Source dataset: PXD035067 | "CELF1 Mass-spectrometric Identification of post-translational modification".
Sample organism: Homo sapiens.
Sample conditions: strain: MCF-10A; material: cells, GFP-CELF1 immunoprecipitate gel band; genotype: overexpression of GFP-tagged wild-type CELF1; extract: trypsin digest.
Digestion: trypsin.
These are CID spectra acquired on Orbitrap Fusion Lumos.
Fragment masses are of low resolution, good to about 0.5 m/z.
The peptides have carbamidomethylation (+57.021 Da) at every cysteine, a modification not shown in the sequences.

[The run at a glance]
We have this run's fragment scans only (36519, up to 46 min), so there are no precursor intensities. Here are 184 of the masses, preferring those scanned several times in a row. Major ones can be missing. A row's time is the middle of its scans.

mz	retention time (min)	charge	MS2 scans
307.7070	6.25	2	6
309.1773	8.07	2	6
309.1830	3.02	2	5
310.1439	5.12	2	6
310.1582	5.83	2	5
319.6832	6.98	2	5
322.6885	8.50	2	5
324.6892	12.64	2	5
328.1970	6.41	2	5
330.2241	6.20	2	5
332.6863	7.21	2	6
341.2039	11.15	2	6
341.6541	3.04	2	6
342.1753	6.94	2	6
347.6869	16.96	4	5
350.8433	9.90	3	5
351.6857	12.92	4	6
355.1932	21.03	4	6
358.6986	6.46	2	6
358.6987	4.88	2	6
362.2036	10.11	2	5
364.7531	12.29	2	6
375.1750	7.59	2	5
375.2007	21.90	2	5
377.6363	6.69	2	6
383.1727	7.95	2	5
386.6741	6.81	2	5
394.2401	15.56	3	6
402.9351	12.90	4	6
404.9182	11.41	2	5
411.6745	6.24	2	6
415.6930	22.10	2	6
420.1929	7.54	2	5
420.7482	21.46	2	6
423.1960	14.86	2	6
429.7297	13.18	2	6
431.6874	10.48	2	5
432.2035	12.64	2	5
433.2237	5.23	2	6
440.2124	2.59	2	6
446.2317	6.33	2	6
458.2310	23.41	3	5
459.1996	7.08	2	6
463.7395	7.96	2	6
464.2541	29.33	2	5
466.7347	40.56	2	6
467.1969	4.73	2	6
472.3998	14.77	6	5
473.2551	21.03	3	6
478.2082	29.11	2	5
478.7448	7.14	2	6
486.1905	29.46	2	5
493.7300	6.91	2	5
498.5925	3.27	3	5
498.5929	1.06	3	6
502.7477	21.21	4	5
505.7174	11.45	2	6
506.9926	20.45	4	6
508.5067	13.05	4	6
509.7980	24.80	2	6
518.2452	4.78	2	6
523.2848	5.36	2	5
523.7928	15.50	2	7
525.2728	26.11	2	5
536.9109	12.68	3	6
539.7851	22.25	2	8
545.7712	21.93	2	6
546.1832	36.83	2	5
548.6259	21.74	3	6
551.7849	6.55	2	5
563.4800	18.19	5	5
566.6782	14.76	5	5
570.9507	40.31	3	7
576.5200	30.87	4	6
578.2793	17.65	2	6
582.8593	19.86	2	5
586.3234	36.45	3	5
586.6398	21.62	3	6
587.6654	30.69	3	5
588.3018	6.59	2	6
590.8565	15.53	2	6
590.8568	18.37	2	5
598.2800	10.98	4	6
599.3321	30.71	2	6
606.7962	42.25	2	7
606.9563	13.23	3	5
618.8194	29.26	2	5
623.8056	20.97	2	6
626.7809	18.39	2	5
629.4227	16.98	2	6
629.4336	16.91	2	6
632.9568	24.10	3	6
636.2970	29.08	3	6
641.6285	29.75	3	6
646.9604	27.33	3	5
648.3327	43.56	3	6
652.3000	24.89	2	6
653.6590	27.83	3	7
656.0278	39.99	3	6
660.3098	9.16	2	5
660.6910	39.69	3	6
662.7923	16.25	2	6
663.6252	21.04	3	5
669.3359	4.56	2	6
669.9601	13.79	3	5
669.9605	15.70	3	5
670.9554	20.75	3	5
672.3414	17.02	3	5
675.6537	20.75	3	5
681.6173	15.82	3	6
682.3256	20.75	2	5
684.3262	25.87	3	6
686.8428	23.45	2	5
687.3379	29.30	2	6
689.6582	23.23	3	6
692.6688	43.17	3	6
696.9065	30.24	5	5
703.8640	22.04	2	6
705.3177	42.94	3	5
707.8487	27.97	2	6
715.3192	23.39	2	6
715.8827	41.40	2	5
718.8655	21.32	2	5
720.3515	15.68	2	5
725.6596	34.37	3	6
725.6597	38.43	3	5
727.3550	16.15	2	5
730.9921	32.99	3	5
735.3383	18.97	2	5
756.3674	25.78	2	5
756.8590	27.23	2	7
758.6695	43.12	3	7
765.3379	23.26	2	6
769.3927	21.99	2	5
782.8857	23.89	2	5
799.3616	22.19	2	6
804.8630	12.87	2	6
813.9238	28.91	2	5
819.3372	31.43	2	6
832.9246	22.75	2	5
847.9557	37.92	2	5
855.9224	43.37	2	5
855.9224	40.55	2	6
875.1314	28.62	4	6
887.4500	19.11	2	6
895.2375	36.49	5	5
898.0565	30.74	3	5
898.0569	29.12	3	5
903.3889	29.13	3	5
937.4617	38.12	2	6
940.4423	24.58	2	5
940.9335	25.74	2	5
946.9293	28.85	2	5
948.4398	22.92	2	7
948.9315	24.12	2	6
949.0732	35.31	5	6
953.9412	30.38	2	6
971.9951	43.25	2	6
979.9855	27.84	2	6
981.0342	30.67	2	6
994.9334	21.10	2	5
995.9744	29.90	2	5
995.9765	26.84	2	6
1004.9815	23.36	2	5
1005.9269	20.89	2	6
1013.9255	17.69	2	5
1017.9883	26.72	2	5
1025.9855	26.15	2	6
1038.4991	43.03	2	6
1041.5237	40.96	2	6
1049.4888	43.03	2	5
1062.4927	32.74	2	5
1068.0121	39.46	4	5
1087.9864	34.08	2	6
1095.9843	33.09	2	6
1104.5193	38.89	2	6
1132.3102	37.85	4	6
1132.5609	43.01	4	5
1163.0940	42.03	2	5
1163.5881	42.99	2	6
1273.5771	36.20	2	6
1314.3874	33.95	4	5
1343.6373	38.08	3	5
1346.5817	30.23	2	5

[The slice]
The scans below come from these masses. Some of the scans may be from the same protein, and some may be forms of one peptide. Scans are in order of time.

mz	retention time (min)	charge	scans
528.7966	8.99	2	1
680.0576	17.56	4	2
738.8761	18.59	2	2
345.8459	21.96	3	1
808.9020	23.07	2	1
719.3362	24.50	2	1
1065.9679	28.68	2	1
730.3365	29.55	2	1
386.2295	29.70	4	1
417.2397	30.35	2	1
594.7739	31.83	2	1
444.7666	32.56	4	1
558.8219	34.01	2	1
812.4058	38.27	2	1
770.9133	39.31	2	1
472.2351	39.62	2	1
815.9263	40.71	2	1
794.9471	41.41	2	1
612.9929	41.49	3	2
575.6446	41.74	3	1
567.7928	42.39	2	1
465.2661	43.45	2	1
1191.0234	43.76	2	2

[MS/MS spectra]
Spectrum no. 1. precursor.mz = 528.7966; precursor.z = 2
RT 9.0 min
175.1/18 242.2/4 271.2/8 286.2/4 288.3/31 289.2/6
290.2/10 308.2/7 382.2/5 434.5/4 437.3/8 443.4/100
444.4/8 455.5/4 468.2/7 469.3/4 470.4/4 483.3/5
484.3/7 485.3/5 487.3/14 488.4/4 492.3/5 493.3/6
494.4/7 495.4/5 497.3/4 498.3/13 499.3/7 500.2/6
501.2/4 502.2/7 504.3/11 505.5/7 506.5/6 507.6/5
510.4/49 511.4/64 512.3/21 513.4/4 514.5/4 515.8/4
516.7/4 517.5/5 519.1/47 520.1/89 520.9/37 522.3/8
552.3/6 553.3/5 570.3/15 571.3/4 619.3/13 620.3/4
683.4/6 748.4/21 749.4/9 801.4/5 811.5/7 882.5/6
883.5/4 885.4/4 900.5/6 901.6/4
Peptide candidates: {"RVNAELQAR": "99%"}
Protein: Apoptosis-inducing factor 1, mitochondrial (AIFM1, O95831)
Annotation:
y1 175.1
y4 487.3
y7 801.4
y8 900.5
b5 570.3
b6 683.4
b7 811.5
y4-NH3 470.4
b5-H2O 552.3
precursor-H2O^2 520.1
y4+i 488.4
b5+i 571.3
y8+i 901.6

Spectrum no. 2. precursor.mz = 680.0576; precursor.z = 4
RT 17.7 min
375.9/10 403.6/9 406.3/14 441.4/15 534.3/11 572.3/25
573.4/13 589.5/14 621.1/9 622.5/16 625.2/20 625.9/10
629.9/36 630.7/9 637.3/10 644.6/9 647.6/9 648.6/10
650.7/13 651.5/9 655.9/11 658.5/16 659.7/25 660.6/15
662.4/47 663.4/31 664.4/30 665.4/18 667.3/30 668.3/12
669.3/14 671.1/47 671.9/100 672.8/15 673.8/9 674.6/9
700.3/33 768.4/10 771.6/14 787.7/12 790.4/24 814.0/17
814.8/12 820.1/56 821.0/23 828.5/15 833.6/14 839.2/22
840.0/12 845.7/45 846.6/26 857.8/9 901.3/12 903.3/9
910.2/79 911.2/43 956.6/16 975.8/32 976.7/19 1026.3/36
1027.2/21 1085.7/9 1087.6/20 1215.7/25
Peptide candidates: not identified

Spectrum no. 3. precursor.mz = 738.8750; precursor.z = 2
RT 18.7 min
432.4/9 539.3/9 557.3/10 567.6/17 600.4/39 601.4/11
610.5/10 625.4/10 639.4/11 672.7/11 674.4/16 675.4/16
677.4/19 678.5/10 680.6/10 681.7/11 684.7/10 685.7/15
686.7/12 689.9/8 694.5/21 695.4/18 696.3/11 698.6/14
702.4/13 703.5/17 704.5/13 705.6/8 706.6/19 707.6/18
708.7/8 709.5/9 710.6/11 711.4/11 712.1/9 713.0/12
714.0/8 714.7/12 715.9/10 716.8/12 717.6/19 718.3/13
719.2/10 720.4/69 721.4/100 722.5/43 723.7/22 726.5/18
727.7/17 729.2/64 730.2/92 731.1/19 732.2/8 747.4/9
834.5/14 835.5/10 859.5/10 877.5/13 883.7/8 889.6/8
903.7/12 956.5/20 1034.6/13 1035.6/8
Peptide candidates: {"AAATQSLSM[Oxidation]PASLGR": "60%"}
Protein: Matrin-3 (MATR3, P43243), if the peptide is right
Annotation:
y4 432.4
y6 600.4
y7 747.4
y8 834.5
y10 1034.6
b9 877.5
b7-H2O 625.4
b9-H2O 859.5
b10-H2O 956.5
precursor-H2O^2 730.2
y6+i 601.4
y8+i 835.5
y10+i 1035.6

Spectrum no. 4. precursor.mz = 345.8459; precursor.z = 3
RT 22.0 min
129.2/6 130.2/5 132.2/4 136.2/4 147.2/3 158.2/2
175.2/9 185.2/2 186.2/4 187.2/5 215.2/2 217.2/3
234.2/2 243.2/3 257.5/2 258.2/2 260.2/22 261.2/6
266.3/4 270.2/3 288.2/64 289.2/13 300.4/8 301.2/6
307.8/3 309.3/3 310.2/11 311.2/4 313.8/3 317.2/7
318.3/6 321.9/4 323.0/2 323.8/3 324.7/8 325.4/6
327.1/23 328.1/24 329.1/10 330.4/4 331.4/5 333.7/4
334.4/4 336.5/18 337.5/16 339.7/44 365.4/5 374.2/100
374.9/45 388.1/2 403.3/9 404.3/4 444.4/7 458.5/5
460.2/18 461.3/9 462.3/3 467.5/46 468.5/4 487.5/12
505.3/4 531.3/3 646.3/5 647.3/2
Peptide candidates: {"TQ[Deamidated]GSRRSSR": "90%"}
Protein: DNA mismatch repair protein Msh6 (MSH6, P52701)
Annotation:
y1 175.2
y4 505.3
y6^2 374.9
y7^2 403.3
y8^2 467.5
b3 288.2
b5 531.3
a3 260.2

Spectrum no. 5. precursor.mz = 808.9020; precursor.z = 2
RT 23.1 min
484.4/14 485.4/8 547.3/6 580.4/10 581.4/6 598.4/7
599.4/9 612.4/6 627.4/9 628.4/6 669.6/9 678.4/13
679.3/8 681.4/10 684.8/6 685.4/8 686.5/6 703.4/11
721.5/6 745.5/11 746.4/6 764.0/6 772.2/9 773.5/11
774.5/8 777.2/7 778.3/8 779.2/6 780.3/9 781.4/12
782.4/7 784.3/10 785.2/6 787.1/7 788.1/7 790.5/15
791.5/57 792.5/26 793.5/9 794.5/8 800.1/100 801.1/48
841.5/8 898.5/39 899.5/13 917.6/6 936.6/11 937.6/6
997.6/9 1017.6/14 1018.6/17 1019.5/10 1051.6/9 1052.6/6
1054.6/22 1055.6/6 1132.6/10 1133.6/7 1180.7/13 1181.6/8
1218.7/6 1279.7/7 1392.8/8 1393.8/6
Peptide candidates: {"HSLVEDYSQNVAVR": "99%"}
Protein: DNA mismatch repair protein Msh6 (MSH6, P52701)
Annotation:
y6 686.5
y7 773.5
y8 936.6
y9 1051.6
y10 1180.7
y11 1279.7
y12 1392.8
b6 681.4
precursor-H2O^2 800.1
y8+i 937.6
y9+i 1052.6
y10+i 1181.6
y12+i 1393.8

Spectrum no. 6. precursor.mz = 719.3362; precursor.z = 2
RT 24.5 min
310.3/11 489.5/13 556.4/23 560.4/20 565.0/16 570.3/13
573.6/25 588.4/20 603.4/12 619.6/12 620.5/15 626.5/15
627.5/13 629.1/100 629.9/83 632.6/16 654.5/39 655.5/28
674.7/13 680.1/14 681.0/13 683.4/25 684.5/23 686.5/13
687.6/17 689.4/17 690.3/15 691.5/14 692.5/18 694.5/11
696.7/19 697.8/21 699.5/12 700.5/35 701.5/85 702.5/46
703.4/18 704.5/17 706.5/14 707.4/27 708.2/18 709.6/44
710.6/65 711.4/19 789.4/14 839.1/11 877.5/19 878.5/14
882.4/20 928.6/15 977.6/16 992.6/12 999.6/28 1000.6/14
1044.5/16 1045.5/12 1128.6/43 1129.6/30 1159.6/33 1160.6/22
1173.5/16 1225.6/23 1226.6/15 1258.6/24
Peptide candidates: {"IVDDLKDEAEQY": "98%"}
Protein: Splicing factor 3B subunit 1 (SF3B1, O75533)
Annotation:
y7 882.4
y10 1225.6
b5 556.4
b8 928.6
b9 999.6
b10 1128.6
b11^2 629.1
b3-H2O or y2 310.3
precursor-H2O^2 710.6
b9+i 1000.6
b10+i 1129.6
y10+i 1226.6

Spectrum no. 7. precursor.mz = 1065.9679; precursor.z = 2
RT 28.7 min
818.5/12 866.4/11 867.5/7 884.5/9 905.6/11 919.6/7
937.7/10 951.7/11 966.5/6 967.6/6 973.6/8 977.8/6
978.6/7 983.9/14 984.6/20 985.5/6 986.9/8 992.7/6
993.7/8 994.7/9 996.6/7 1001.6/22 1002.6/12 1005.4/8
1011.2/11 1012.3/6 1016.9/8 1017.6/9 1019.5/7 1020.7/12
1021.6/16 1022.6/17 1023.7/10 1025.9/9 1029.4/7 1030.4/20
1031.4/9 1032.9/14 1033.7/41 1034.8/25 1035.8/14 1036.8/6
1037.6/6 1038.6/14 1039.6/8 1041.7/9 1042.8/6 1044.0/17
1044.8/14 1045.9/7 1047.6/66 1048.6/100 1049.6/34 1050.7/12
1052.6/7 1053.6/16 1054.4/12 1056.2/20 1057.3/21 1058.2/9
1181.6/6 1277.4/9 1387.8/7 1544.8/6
Peptide candidates: {"SVASNQSEM[Oxidation]EFSSLQDMPK": "90%"}
Protein: Cell cycle and apoptosis regulator protein 2 (CCAR2, Q8N163)
Annotation:
y7 818.5
y8 905.6
y9 1052.6
y10 1181.6
y13 1544.8
y16^2 937.7
y18^2 1022.6

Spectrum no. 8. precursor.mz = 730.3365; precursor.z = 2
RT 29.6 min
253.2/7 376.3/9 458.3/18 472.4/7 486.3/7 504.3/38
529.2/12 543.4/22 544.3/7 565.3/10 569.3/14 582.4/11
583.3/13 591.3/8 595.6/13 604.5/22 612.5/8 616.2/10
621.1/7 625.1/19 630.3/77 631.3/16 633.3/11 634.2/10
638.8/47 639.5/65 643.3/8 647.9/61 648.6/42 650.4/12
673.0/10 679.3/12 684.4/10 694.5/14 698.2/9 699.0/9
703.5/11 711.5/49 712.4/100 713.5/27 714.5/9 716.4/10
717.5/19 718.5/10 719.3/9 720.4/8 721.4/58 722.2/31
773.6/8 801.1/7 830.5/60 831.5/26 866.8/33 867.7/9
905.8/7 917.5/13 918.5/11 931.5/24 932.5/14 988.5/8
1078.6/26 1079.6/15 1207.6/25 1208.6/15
Peptide candidates: {"DRLSASSLTM[Oxidation]ESF": "99%"}
Protein: Heterogeneous nuclear ribonucleoprotein U (HNRNPU, Q00839)
Annotation:
y2 253.2
y4 529.2
y5 630.3
y8 917.5
y9 988.5
y12^2 673.0
b4 472.4
b5 543.4
b7 717.5
b9 931.5
b10 1078.6
b11 1207.6
b12^2 647.9
y7 or b8 830.5
precursor-H2O^2 721.4
b5+i 544.3
y5+i 631.3
b7+i 718.5
b9+i 932.5
b10+i 1079.6
b11+i 1208.6

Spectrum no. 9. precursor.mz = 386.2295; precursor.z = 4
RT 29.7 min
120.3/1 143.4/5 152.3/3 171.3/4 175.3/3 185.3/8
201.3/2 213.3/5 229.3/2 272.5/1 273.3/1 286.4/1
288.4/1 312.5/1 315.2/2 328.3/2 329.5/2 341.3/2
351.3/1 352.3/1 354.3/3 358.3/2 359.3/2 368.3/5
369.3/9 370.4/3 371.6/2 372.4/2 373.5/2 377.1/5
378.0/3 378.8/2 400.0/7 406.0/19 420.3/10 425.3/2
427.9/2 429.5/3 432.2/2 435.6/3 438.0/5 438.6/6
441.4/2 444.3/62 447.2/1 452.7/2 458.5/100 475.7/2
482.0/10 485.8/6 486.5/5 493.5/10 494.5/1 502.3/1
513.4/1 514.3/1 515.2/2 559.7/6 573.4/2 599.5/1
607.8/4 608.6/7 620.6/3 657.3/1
Peptide candidates: {"TELNGKTLGILGLGR": "45%"}
Protein: D-3-phosphoglycerate dehydrogenase (PHGDH, O43175), if the peptide is right
Annotation:
y8^2 400.0
b8-H2O^2 420.3

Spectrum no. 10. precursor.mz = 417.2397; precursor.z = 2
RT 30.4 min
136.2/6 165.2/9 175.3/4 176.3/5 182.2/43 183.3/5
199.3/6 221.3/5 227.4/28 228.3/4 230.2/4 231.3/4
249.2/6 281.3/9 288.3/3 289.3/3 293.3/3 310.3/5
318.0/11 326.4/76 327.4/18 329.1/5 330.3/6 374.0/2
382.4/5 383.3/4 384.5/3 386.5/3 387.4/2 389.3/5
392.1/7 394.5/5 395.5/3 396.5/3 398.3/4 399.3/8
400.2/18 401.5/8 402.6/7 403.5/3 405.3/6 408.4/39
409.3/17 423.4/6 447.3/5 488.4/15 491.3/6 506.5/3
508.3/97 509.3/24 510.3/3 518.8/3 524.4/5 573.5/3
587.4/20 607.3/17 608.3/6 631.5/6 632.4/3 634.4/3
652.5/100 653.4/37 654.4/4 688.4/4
Peptide candidates: {"LLVPTQY": "95%"}
Protein: Insulin-like growth factor 2 mRNA-binding protein 1 (IGF2BP1, Q9NZI8)
Annotation:
y1 182.2
y2 310.3
y4 508.3
y5 607.3
b2 227.4
b3 326.4
b4 423.4
b5 524.4
b6 652.5
b4-H2O 405.3
b5-H2O 506.5
b6-H2O 634.4
a2 199.3
precursor-H2O^2 408.4
Imm-Y 136.2
y4+i 509.3
y5+i 608.3
b6+i 653.4

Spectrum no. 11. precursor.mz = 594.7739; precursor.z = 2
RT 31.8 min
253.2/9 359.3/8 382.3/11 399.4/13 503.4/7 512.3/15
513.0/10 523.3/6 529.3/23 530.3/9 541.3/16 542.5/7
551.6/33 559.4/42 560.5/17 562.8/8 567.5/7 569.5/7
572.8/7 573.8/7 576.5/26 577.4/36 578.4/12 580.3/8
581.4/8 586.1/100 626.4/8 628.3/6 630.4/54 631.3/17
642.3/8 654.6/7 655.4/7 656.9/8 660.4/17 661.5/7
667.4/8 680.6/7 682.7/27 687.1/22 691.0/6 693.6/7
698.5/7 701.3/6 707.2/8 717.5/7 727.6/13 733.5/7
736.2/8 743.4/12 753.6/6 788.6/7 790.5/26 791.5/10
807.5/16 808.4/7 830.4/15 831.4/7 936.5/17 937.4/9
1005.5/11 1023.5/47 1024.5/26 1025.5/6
Relative to scan 8, the neutral mass is about 271.13 Da lighter. Recurring here: scan 8's y2, y4 and y5. Shifted by that mass: scan 8's b9 to 660.4 (b7 here), b10 to 807.5 (b8 here), b11 to 936.5 (b9 here).
Peptide candidates: {"LSASSLTM[Oxidation]ESF": "99%"}
Protein: Heterogeneous nuclear ribonucleoprotein U (HNRNPU, Q00839)
Annotation:
y2 253.2
y3 382.3
y4 529.3
y5 630.4
y6 743.4
y7 830.4
b4 359.3
b6 559.4
b7 660.4
b8 807.5
b9 936.5
b10 1023.5
y4-NH3 512.3
b6-H2O 541.3
b10-H2O 1005.5
precursor-H2O^2 586.1
y4+i 530.3
b6-H2O+i 542.5
b6+i 560.5
y5+i 631.3
b7+i 661.5
b8+i 808.4
y7+i 831.4
b9+i 937.4
b10+i 1024.5

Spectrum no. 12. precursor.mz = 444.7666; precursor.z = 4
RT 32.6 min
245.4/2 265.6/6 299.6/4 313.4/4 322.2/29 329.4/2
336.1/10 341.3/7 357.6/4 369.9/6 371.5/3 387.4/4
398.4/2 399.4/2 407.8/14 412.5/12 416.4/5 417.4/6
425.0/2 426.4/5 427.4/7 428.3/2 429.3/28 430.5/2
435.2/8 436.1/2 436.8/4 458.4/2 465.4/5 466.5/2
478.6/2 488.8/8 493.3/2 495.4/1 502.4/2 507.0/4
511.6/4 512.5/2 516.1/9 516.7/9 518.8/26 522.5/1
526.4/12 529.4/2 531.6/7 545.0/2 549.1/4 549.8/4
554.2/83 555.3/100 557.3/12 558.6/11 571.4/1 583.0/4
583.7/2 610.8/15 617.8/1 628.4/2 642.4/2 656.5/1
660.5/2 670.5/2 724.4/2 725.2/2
Peptide candidates: {"ISKEVLAGRPLFPHVL": "99%"}
Protein: Heterogeneous nuclear ribonucleoprotein U (HNRNPU, Q00839)
Annotation:
y4 465.4
y9^2 518.8
y10^2 554.2
y11^2 610.8
y15^3 555.3
b5 557.3
b6 670.5
b6^2 336.1
b10^2 526.4
b14^3 516.1
y4+i 466.5

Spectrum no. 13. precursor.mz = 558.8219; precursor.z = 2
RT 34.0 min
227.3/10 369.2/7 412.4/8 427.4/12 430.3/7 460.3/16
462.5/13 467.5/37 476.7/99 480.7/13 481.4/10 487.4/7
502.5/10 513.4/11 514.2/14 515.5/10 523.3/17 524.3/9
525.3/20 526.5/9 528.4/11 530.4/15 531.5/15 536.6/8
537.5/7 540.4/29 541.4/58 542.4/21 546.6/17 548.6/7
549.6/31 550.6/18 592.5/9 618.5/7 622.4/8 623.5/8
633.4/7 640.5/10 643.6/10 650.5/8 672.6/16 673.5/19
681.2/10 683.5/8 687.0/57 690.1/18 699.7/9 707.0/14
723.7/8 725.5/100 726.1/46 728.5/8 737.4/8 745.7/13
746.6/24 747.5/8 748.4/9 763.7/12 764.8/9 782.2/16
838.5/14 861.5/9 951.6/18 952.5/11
Peptide candidates: {"GVVLRDPTLF": "99%"}
Protein: Aspartate--tRNA ligase, mitochondrial (DARS2, Q6PI48)
Annotation:
y6 748.4
y7 861.5
y8^2 480.7
y9^2 530.4
b4 369.2
b5 525.3
b6 640.5
b7 737.4
b8 838.5
b9 951.6
b6-H2O 622.4
precursor-H2O^2 549.6
b5+i 526.5
b9+i 952.5

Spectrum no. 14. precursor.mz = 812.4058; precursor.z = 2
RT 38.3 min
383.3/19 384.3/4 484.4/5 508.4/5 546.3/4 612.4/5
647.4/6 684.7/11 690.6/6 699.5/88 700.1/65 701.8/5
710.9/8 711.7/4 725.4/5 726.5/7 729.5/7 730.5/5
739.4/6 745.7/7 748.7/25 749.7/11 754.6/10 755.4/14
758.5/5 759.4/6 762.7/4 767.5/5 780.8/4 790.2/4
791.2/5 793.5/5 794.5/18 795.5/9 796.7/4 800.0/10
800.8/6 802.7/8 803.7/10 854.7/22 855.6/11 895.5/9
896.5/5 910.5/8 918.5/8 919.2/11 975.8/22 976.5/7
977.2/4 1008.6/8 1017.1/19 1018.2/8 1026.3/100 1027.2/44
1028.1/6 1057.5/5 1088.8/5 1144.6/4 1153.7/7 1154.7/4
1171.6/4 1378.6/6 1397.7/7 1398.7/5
Peptide candidates: {"ILPEYLSNWTMEK": "95%"}
Protein: Apoptosis-inducing factor 1, mitochondrial (AIFM1, O95831)
Annotation:
y4 508.4
y7 895.5
y8 1008.6
y9 1171.6
y11 1397.7
y11^2 699.5
b6 729.5
y6-H2O 790.2
precursor-H2O^2 803.7
y7+i 896.5
y11+i 1398.7

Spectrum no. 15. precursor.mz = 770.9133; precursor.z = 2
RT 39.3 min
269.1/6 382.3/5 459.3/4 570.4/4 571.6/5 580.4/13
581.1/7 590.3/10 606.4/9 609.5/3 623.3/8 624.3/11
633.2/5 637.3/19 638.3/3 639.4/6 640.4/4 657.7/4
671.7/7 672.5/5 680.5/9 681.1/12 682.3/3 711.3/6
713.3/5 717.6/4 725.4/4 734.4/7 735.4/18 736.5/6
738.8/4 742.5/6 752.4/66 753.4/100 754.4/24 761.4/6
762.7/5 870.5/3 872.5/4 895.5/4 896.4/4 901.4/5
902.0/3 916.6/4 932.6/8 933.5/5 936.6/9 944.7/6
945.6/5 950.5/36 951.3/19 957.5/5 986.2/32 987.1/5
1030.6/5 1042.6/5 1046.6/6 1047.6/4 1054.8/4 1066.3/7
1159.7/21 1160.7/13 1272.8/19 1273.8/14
Peptide candidates: {"LYLGDKELNIISY": "98%"}
Protein: Coatomer subunit beta' (COPB2, P35606)
Annotation:
y2 269.1
y3 382.3
y5 609.5
b8 932.6
b9 1046.6
b10 1159.7
b10^2 580.4
b11 1272.8
b11^2 637.3
b12^2 680.5
b8+i 933.5
b9+i 1047.6
b10+i 1160.7
b11+i 1273.8

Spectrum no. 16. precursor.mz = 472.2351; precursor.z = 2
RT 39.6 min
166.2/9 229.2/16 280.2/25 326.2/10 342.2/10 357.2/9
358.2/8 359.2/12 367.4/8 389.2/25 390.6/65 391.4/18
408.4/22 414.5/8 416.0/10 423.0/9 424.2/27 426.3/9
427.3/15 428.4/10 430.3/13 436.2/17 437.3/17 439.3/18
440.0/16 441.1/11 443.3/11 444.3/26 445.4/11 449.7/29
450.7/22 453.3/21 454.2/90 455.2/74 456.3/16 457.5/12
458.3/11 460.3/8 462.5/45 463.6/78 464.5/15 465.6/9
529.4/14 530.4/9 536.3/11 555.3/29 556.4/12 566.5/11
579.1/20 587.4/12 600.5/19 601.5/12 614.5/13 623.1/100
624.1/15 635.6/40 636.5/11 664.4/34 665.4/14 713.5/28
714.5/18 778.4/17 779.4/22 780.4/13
Peptide candidates: {"IFQFQNF": "25%"}
Protein: Pre-rRNA-processing protein TSR1 homolog (TSR1, Q2NL82), if the peptide is right
Annotation:
y1 166.2
y2 280.2
y4 555.3
b3 389.2
b4 536.3
b5 664.4
b6 778.4
precursor-H2O^2 463.6
y4+i 556.4
b5+i 665.4

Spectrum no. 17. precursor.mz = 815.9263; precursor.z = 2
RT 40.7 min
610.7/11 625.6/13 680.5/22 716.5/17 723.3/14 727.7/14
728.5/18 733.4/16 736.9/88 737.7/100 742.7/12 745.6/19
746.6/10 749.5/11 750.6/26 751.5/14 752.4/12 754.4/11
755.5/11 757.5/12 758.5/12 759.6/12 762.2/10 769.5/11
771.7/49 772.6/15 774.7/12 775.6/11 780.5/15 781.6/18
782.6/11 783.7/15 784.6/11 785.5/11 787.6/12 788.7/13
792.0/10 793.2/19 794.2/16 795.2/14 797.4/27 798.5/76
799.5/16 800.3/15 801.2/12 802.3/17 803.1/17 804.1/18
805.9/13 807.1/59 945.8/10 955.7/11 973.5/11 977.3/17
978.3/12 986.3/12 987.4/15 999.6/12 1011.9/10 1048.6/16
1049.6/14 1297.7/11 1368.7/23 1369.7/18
Peptide candidates: {"ATTPVIM[Oxidation]VGPGTGVAPF": "40%"}
Protein: NADPH--cytochrome P450 reductase (POR, P16435), if the peptide is right
Annotation:
y8 745.6
y9 802.3
y11 1048.6
b14 1297.7
b15 1368.7
precursor-H2O^2 807.1
y8+i 746.6
b15+i 1369.7

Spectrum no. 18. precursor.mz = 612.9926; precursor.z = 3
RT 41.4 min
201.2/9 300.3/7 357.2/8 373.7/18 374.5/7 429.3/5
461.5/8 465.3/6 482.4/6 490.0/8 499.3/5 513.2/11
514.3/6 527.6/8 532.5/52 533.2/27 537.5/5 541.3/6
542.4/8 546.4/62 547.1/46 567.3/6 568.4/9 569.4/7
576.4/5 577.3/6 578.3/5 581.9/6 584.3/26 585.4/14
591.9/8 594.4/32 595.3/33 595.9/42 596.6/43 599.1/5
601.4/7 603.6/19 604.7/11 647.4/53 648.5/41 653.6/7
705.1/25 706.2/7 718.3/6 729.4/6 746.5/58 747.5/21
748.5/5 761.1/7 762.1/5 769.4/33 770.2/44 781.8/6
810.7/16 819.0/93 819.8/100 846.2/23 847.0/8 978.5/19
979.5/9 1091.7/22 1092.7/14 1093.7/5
Peptide candidates: {"SLVEIIEHGLVDEQQK": "99%"}
Protein: Splicing factor 3B subunit 1 (SF3B1, O75533)
Annotation:
y4 532.5
y5 647.4
y6 746.5
y6^2 373.7
y9^2 527.6
y10^2 591.9
y12^2 705.1
y13^2 769.4
y14^2 819.0
y15^3 584.3
b2 201.2
b3 300.3
b4 429.3
b5 542.4
b8^2 461.5
b9 978.5
b9^2 490.0
b10 1091.7
b10^2 546.4
b11^2 595.9
b12^2 653.6
b15^2 846.2
y6-NH3 729.4
b10-H2O^2 537.5
y6+i 747.5
b9+i 979.5
b10+i 1092.7

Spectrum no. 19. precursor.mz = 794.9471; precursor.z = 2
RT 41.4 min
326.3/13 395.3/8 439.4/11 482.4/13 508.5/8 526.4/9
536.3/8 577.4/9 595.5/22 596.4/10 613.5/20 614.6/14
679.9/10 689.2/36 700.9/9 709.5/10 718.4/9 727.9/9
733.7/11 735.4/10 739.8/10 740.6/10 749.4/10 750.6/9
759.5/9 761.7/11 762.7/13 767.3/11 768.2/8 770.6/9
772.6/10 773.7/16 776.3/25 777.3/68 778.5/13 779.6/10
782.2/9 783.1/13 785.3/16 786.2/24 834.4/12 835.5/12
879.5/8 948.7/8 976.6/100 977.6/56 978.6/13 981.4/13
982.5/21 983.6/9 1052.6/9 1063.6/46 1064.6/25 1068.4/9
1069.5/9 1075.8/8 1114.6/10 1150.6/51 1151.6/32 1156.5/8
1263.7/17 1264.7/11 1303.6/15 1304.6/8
Peptide candidates: {"VLLLSSPGLEELYR": "99%"}
Protein: Cell cycle and apoptosis regulator protein 2 (CCAR2, Q8N163)
Annotation:
y5 709.5
y7 879.5
y8 976.6
y9 1063.6
y10 1150.6
y11 1263.7
y12^2 689.2
b3 326.3
b4 439.4
b5 526.4
b6 613.5
b5-H2O 508.5
b6-H2O 595.5
b8-H2O 749.4
precursor-H2O^2 786.2
b6-H2O+i 596.4
y8+i 977.6
y9+i 1064.6
y10+i 1151.6
y11+i 1264.7

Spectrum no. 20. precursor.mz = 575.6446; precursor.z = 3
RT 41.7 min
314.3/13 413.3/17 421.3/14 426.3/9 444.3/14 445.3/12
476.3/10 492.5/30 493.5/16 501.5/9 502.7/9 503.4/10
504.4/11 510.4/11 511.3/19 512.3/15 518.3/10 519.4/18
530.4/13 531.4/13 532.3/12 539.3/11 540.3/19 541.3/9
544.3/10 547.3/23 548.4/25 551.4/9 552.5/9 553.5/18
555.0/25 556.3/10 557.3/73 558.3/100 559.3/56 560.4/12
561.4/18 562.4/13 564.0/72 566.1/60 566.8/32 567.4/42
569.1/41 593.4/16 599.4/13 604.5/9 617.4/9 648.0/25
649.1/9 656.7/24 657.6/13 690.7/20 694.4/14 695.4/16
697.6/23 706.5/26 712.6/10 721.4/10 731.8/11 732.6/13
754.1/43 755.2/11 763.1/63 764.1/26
Peptide candidates: {"SLLVSVLEYQTAVM[Oxidation]R": "99%"}
Protein: Coatomer subunit beta' (COPB2, P35606)
Annotation:
y5 593.4
y6 721.4
y9^2 564.0
y12^2 706.5
y13^2 763.1
b3 314.3
b4 413.3
b6 599.4
b10^2 566.8
b11^2 617.4
y3 or b8^2 421.3

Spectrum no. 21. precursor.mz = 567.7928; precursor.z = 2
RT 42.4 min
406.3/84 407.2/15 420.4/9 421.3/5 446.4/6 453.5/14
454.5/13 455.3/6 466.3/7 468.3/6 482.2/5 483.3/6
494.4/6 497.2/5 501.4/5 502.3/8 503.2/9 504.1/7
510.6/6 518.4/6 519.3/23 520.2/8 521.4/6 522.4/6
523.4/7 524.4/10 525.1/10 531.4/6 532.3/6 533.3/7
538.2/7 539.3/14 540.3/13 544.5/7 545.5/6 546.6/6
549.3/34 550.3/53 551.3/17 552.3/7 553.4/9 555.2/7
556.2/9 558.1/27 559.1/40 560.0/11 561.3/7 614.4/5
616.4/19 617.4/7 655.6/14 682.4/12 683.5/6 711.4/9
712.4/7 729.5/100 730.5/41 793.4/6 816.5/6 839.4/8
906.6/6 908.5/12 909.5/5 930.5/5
Compared with scan 14, the neutral mass is about 489.23 Da lighter. The peaks in common include scan 14's b6. Moved by the same mass: scan 14's y7 to 406.3 (y3 here), y8 to 519.3 (y4 here), y9 to 682.4 (y5 here), y11 to 908.5 (y7 here).
Peptide candidates: {"ILPEYLSNW": "99%"}
Protein: Apoptosis-inducing factor 1, mitochondrial (AIFM1, O95831)
Annotation:
y3 406.3
y4 519.3
y5 682.4
y7 908.5
b5 616.4
b6 729.5
b7 816.5
b8 930.5
y4-NH3 502.3
y6-H2O 793.4
b6-H2O 711.4
precursor-H2O^2 559.1
y3+i 407.2
y4+i 520.2
b5+i 617.4
y5+i 683.5
b6+i 730.5
y7+i 909.5

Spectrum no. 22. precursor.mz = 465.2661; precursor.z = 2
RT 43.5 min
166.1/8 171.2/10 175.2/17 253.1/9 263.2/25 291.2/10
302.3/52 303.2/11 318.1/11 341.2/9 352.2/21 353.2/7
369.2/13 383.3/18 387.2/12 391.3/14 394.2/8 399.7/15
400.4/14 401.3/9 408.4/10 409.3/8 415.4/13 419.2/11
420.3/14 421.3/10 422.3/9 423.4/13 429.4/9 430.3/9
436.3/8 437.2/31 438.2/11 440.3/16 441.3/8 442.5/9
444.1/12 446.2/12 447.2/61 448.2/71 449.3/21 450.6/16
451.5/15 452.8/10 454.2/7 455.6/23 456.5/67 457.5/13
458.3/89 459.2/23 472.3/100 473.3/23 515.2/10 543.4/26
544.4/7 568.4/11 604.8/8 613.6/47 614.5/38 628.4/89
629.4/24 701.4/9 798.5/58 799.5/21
Peptide candidates: {"DLSAAGIGLL": "99%"}
Protein: Matrin-3 (MATR3, P43243)
Annotation:
y3 302.3
y4 415.4
y5 472.3
y6 543.4
y8 701.4
b4 387.2
b5 458.3
b6 515.2
b7 628.4
b9 798.5
b4-H2O 369.2
b5-H2O 440.3
precursor-H2O^2 456.5
b5+i 459.2
y5+i 473.3
y6+i 544.4
b7+i 629.4
b9+i 799.5

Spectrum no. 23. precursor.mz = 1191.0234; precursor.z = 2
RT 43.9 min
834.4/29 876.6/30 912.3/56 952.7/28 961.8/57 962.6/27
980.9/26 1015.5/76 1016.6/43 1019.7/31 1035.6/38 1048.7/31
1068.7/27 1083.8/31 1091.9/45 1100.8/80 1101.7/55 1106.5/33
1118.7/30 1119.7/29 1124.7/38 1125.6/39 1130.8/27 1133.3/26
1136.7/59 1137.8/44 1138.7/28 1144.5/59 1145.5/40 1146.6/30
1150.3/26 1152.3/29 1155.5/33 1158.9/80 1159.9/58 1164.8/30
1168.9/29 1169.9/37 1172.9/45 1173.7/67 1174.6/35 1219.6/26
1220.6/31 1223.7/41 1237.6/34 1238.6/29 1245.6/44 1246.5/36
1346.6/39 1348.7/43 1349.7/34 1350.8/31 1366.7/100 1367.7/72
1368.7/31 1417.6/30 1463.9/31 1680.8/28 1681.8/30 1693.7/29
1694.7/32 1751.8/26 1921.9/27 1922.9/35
Peptide candidates: {"INEAFIEM[Oxidation]ATTEDAQAAVDYY": "90%"}
Protein: Matrin-3 (MATR3, P43243)
Annotation:
y9 1015.5
y10 1144.5
y11 1245.6
y12 1346.6
y13 1417.6
y15 1693.7
b9 1035.6
b10 1136.7
b11 1237.6
b12 1366.7
b15 1680.8
b16 1751.8
b18 1921.9
b11-H2O 1219.6
b12-H2O 1348.7
y9+i 1016.6
b10+i 1137.8
y10+i 1145.5
b11+i 1238.6
y11+i 1246.5
b12-H2O+i 1349.7
b12+i 1367.7
b15+i 1681.8
y15+i 1694.7
b18+i 1922.9

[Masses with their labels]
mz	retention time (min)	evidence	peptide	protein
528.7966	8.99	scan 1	RVNAELQAR	AIFM1
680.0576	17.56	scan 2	no label	-
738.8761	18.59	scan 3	AAATQSLSM[Oxidation]PASLGR (uncertain)	MATR3, if the peptide is right
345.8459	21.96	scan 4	TQ[Deamidated]GSRRSSR	MSH6
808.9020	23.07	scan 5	HSLVEDYSQNVAVR	MSH6
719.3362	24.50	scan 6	IVDDLKDEAEQY	SF3B1
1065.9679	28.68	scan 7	SVASNQSEM[Oxidation]EFSSLQDMPK	CCAR2
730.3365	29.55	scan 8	DRLSASSLTM[Oxidation]ESF	HNRNPU
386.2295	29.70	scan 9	TELNGKTLGILGLGR (only a guess)	PHGDH, if the peptide is right
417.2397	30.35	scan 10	LLVPTQY	IGF2BP1
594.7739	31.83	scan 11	LSASSLTM[Oxidation]ESF	HNRNPU
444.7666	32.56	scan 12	ISKEVLAGRPLFPHVL	HNRNPU
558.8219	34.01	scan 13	GVVLRDPTLF	DARS2
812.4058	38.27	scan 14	ILPEYLSNWTMEK	AIFM1
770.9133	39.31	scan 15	LYLGDKELNIISY	COPB2
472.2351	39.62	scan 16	IFQFQNF (only a guess)	TSR1, if the peptide is right
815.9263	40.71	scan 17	ATTPVIM[Oxidation]VGPGTGVAPF (only a guess)	POR, if the peptide is right
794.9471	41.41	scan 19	VLLLSSPGLEELYR	CCAR2
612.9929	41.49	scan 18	SLVEIIEHGLVDEQQK	SF3B1
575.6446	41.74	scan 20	SLLVSVLEYQTAVM[Oxidation]R	COPB2
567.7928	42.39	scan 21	ILPEYLSNW	AIFM1
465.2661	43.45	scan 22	DLSAAGIGLL	MATR3
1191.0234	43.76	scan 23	INEAFIEM[Oxidation]ATTEDAQAAVDYY	MATR3

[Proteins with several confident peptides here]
- Scans 1, 14 and 21: 3 peptides of Apoptosis-inducing factor 1, mitochondrial (AIFM1, O95831). These scans cover residues 343-355 and 422-430 of its 613 residues.
- Scans 4 and 5: 2 peptides of DNA mismatch repair protein Msh6 (MSH6, P52701). These scans cover residues 235-243 and 1250-1263 of its 1360 residues.
- Scans 6 and 18: 2 peptides of Splicing factor 3B subunit 1 (SF3B1, O75533). These scans cover residues 685-700 and 853-864 of its 1304 residues.
- Scans 7 and 19: 2 peptides of Cell cycle and apoptosis regulator protein 2 (CCAR2, Q8N163). These scans cover residues 310-323 and 675-693 of its 923 residues.
- Scans 8, 11 and 12: 3 peptides of Heterogeneous nuclear ribonucleoprotein U (HNRNPU, Q00839). These scans cover residues 304-316 and 434-449 of its 825 residues.
- Scans 15 and 20: 2 peptides of Coatomer subunit beta' (COPB2, P35606). These scans cover residues 573-600 of its 906 residues.
- Scans 22 and 23: 2 peptides of Matrin-3 (MATR3, P43243). These scans cover residues 20-29 and 434-454 of its 847 residues. Scan 3 may belong here too.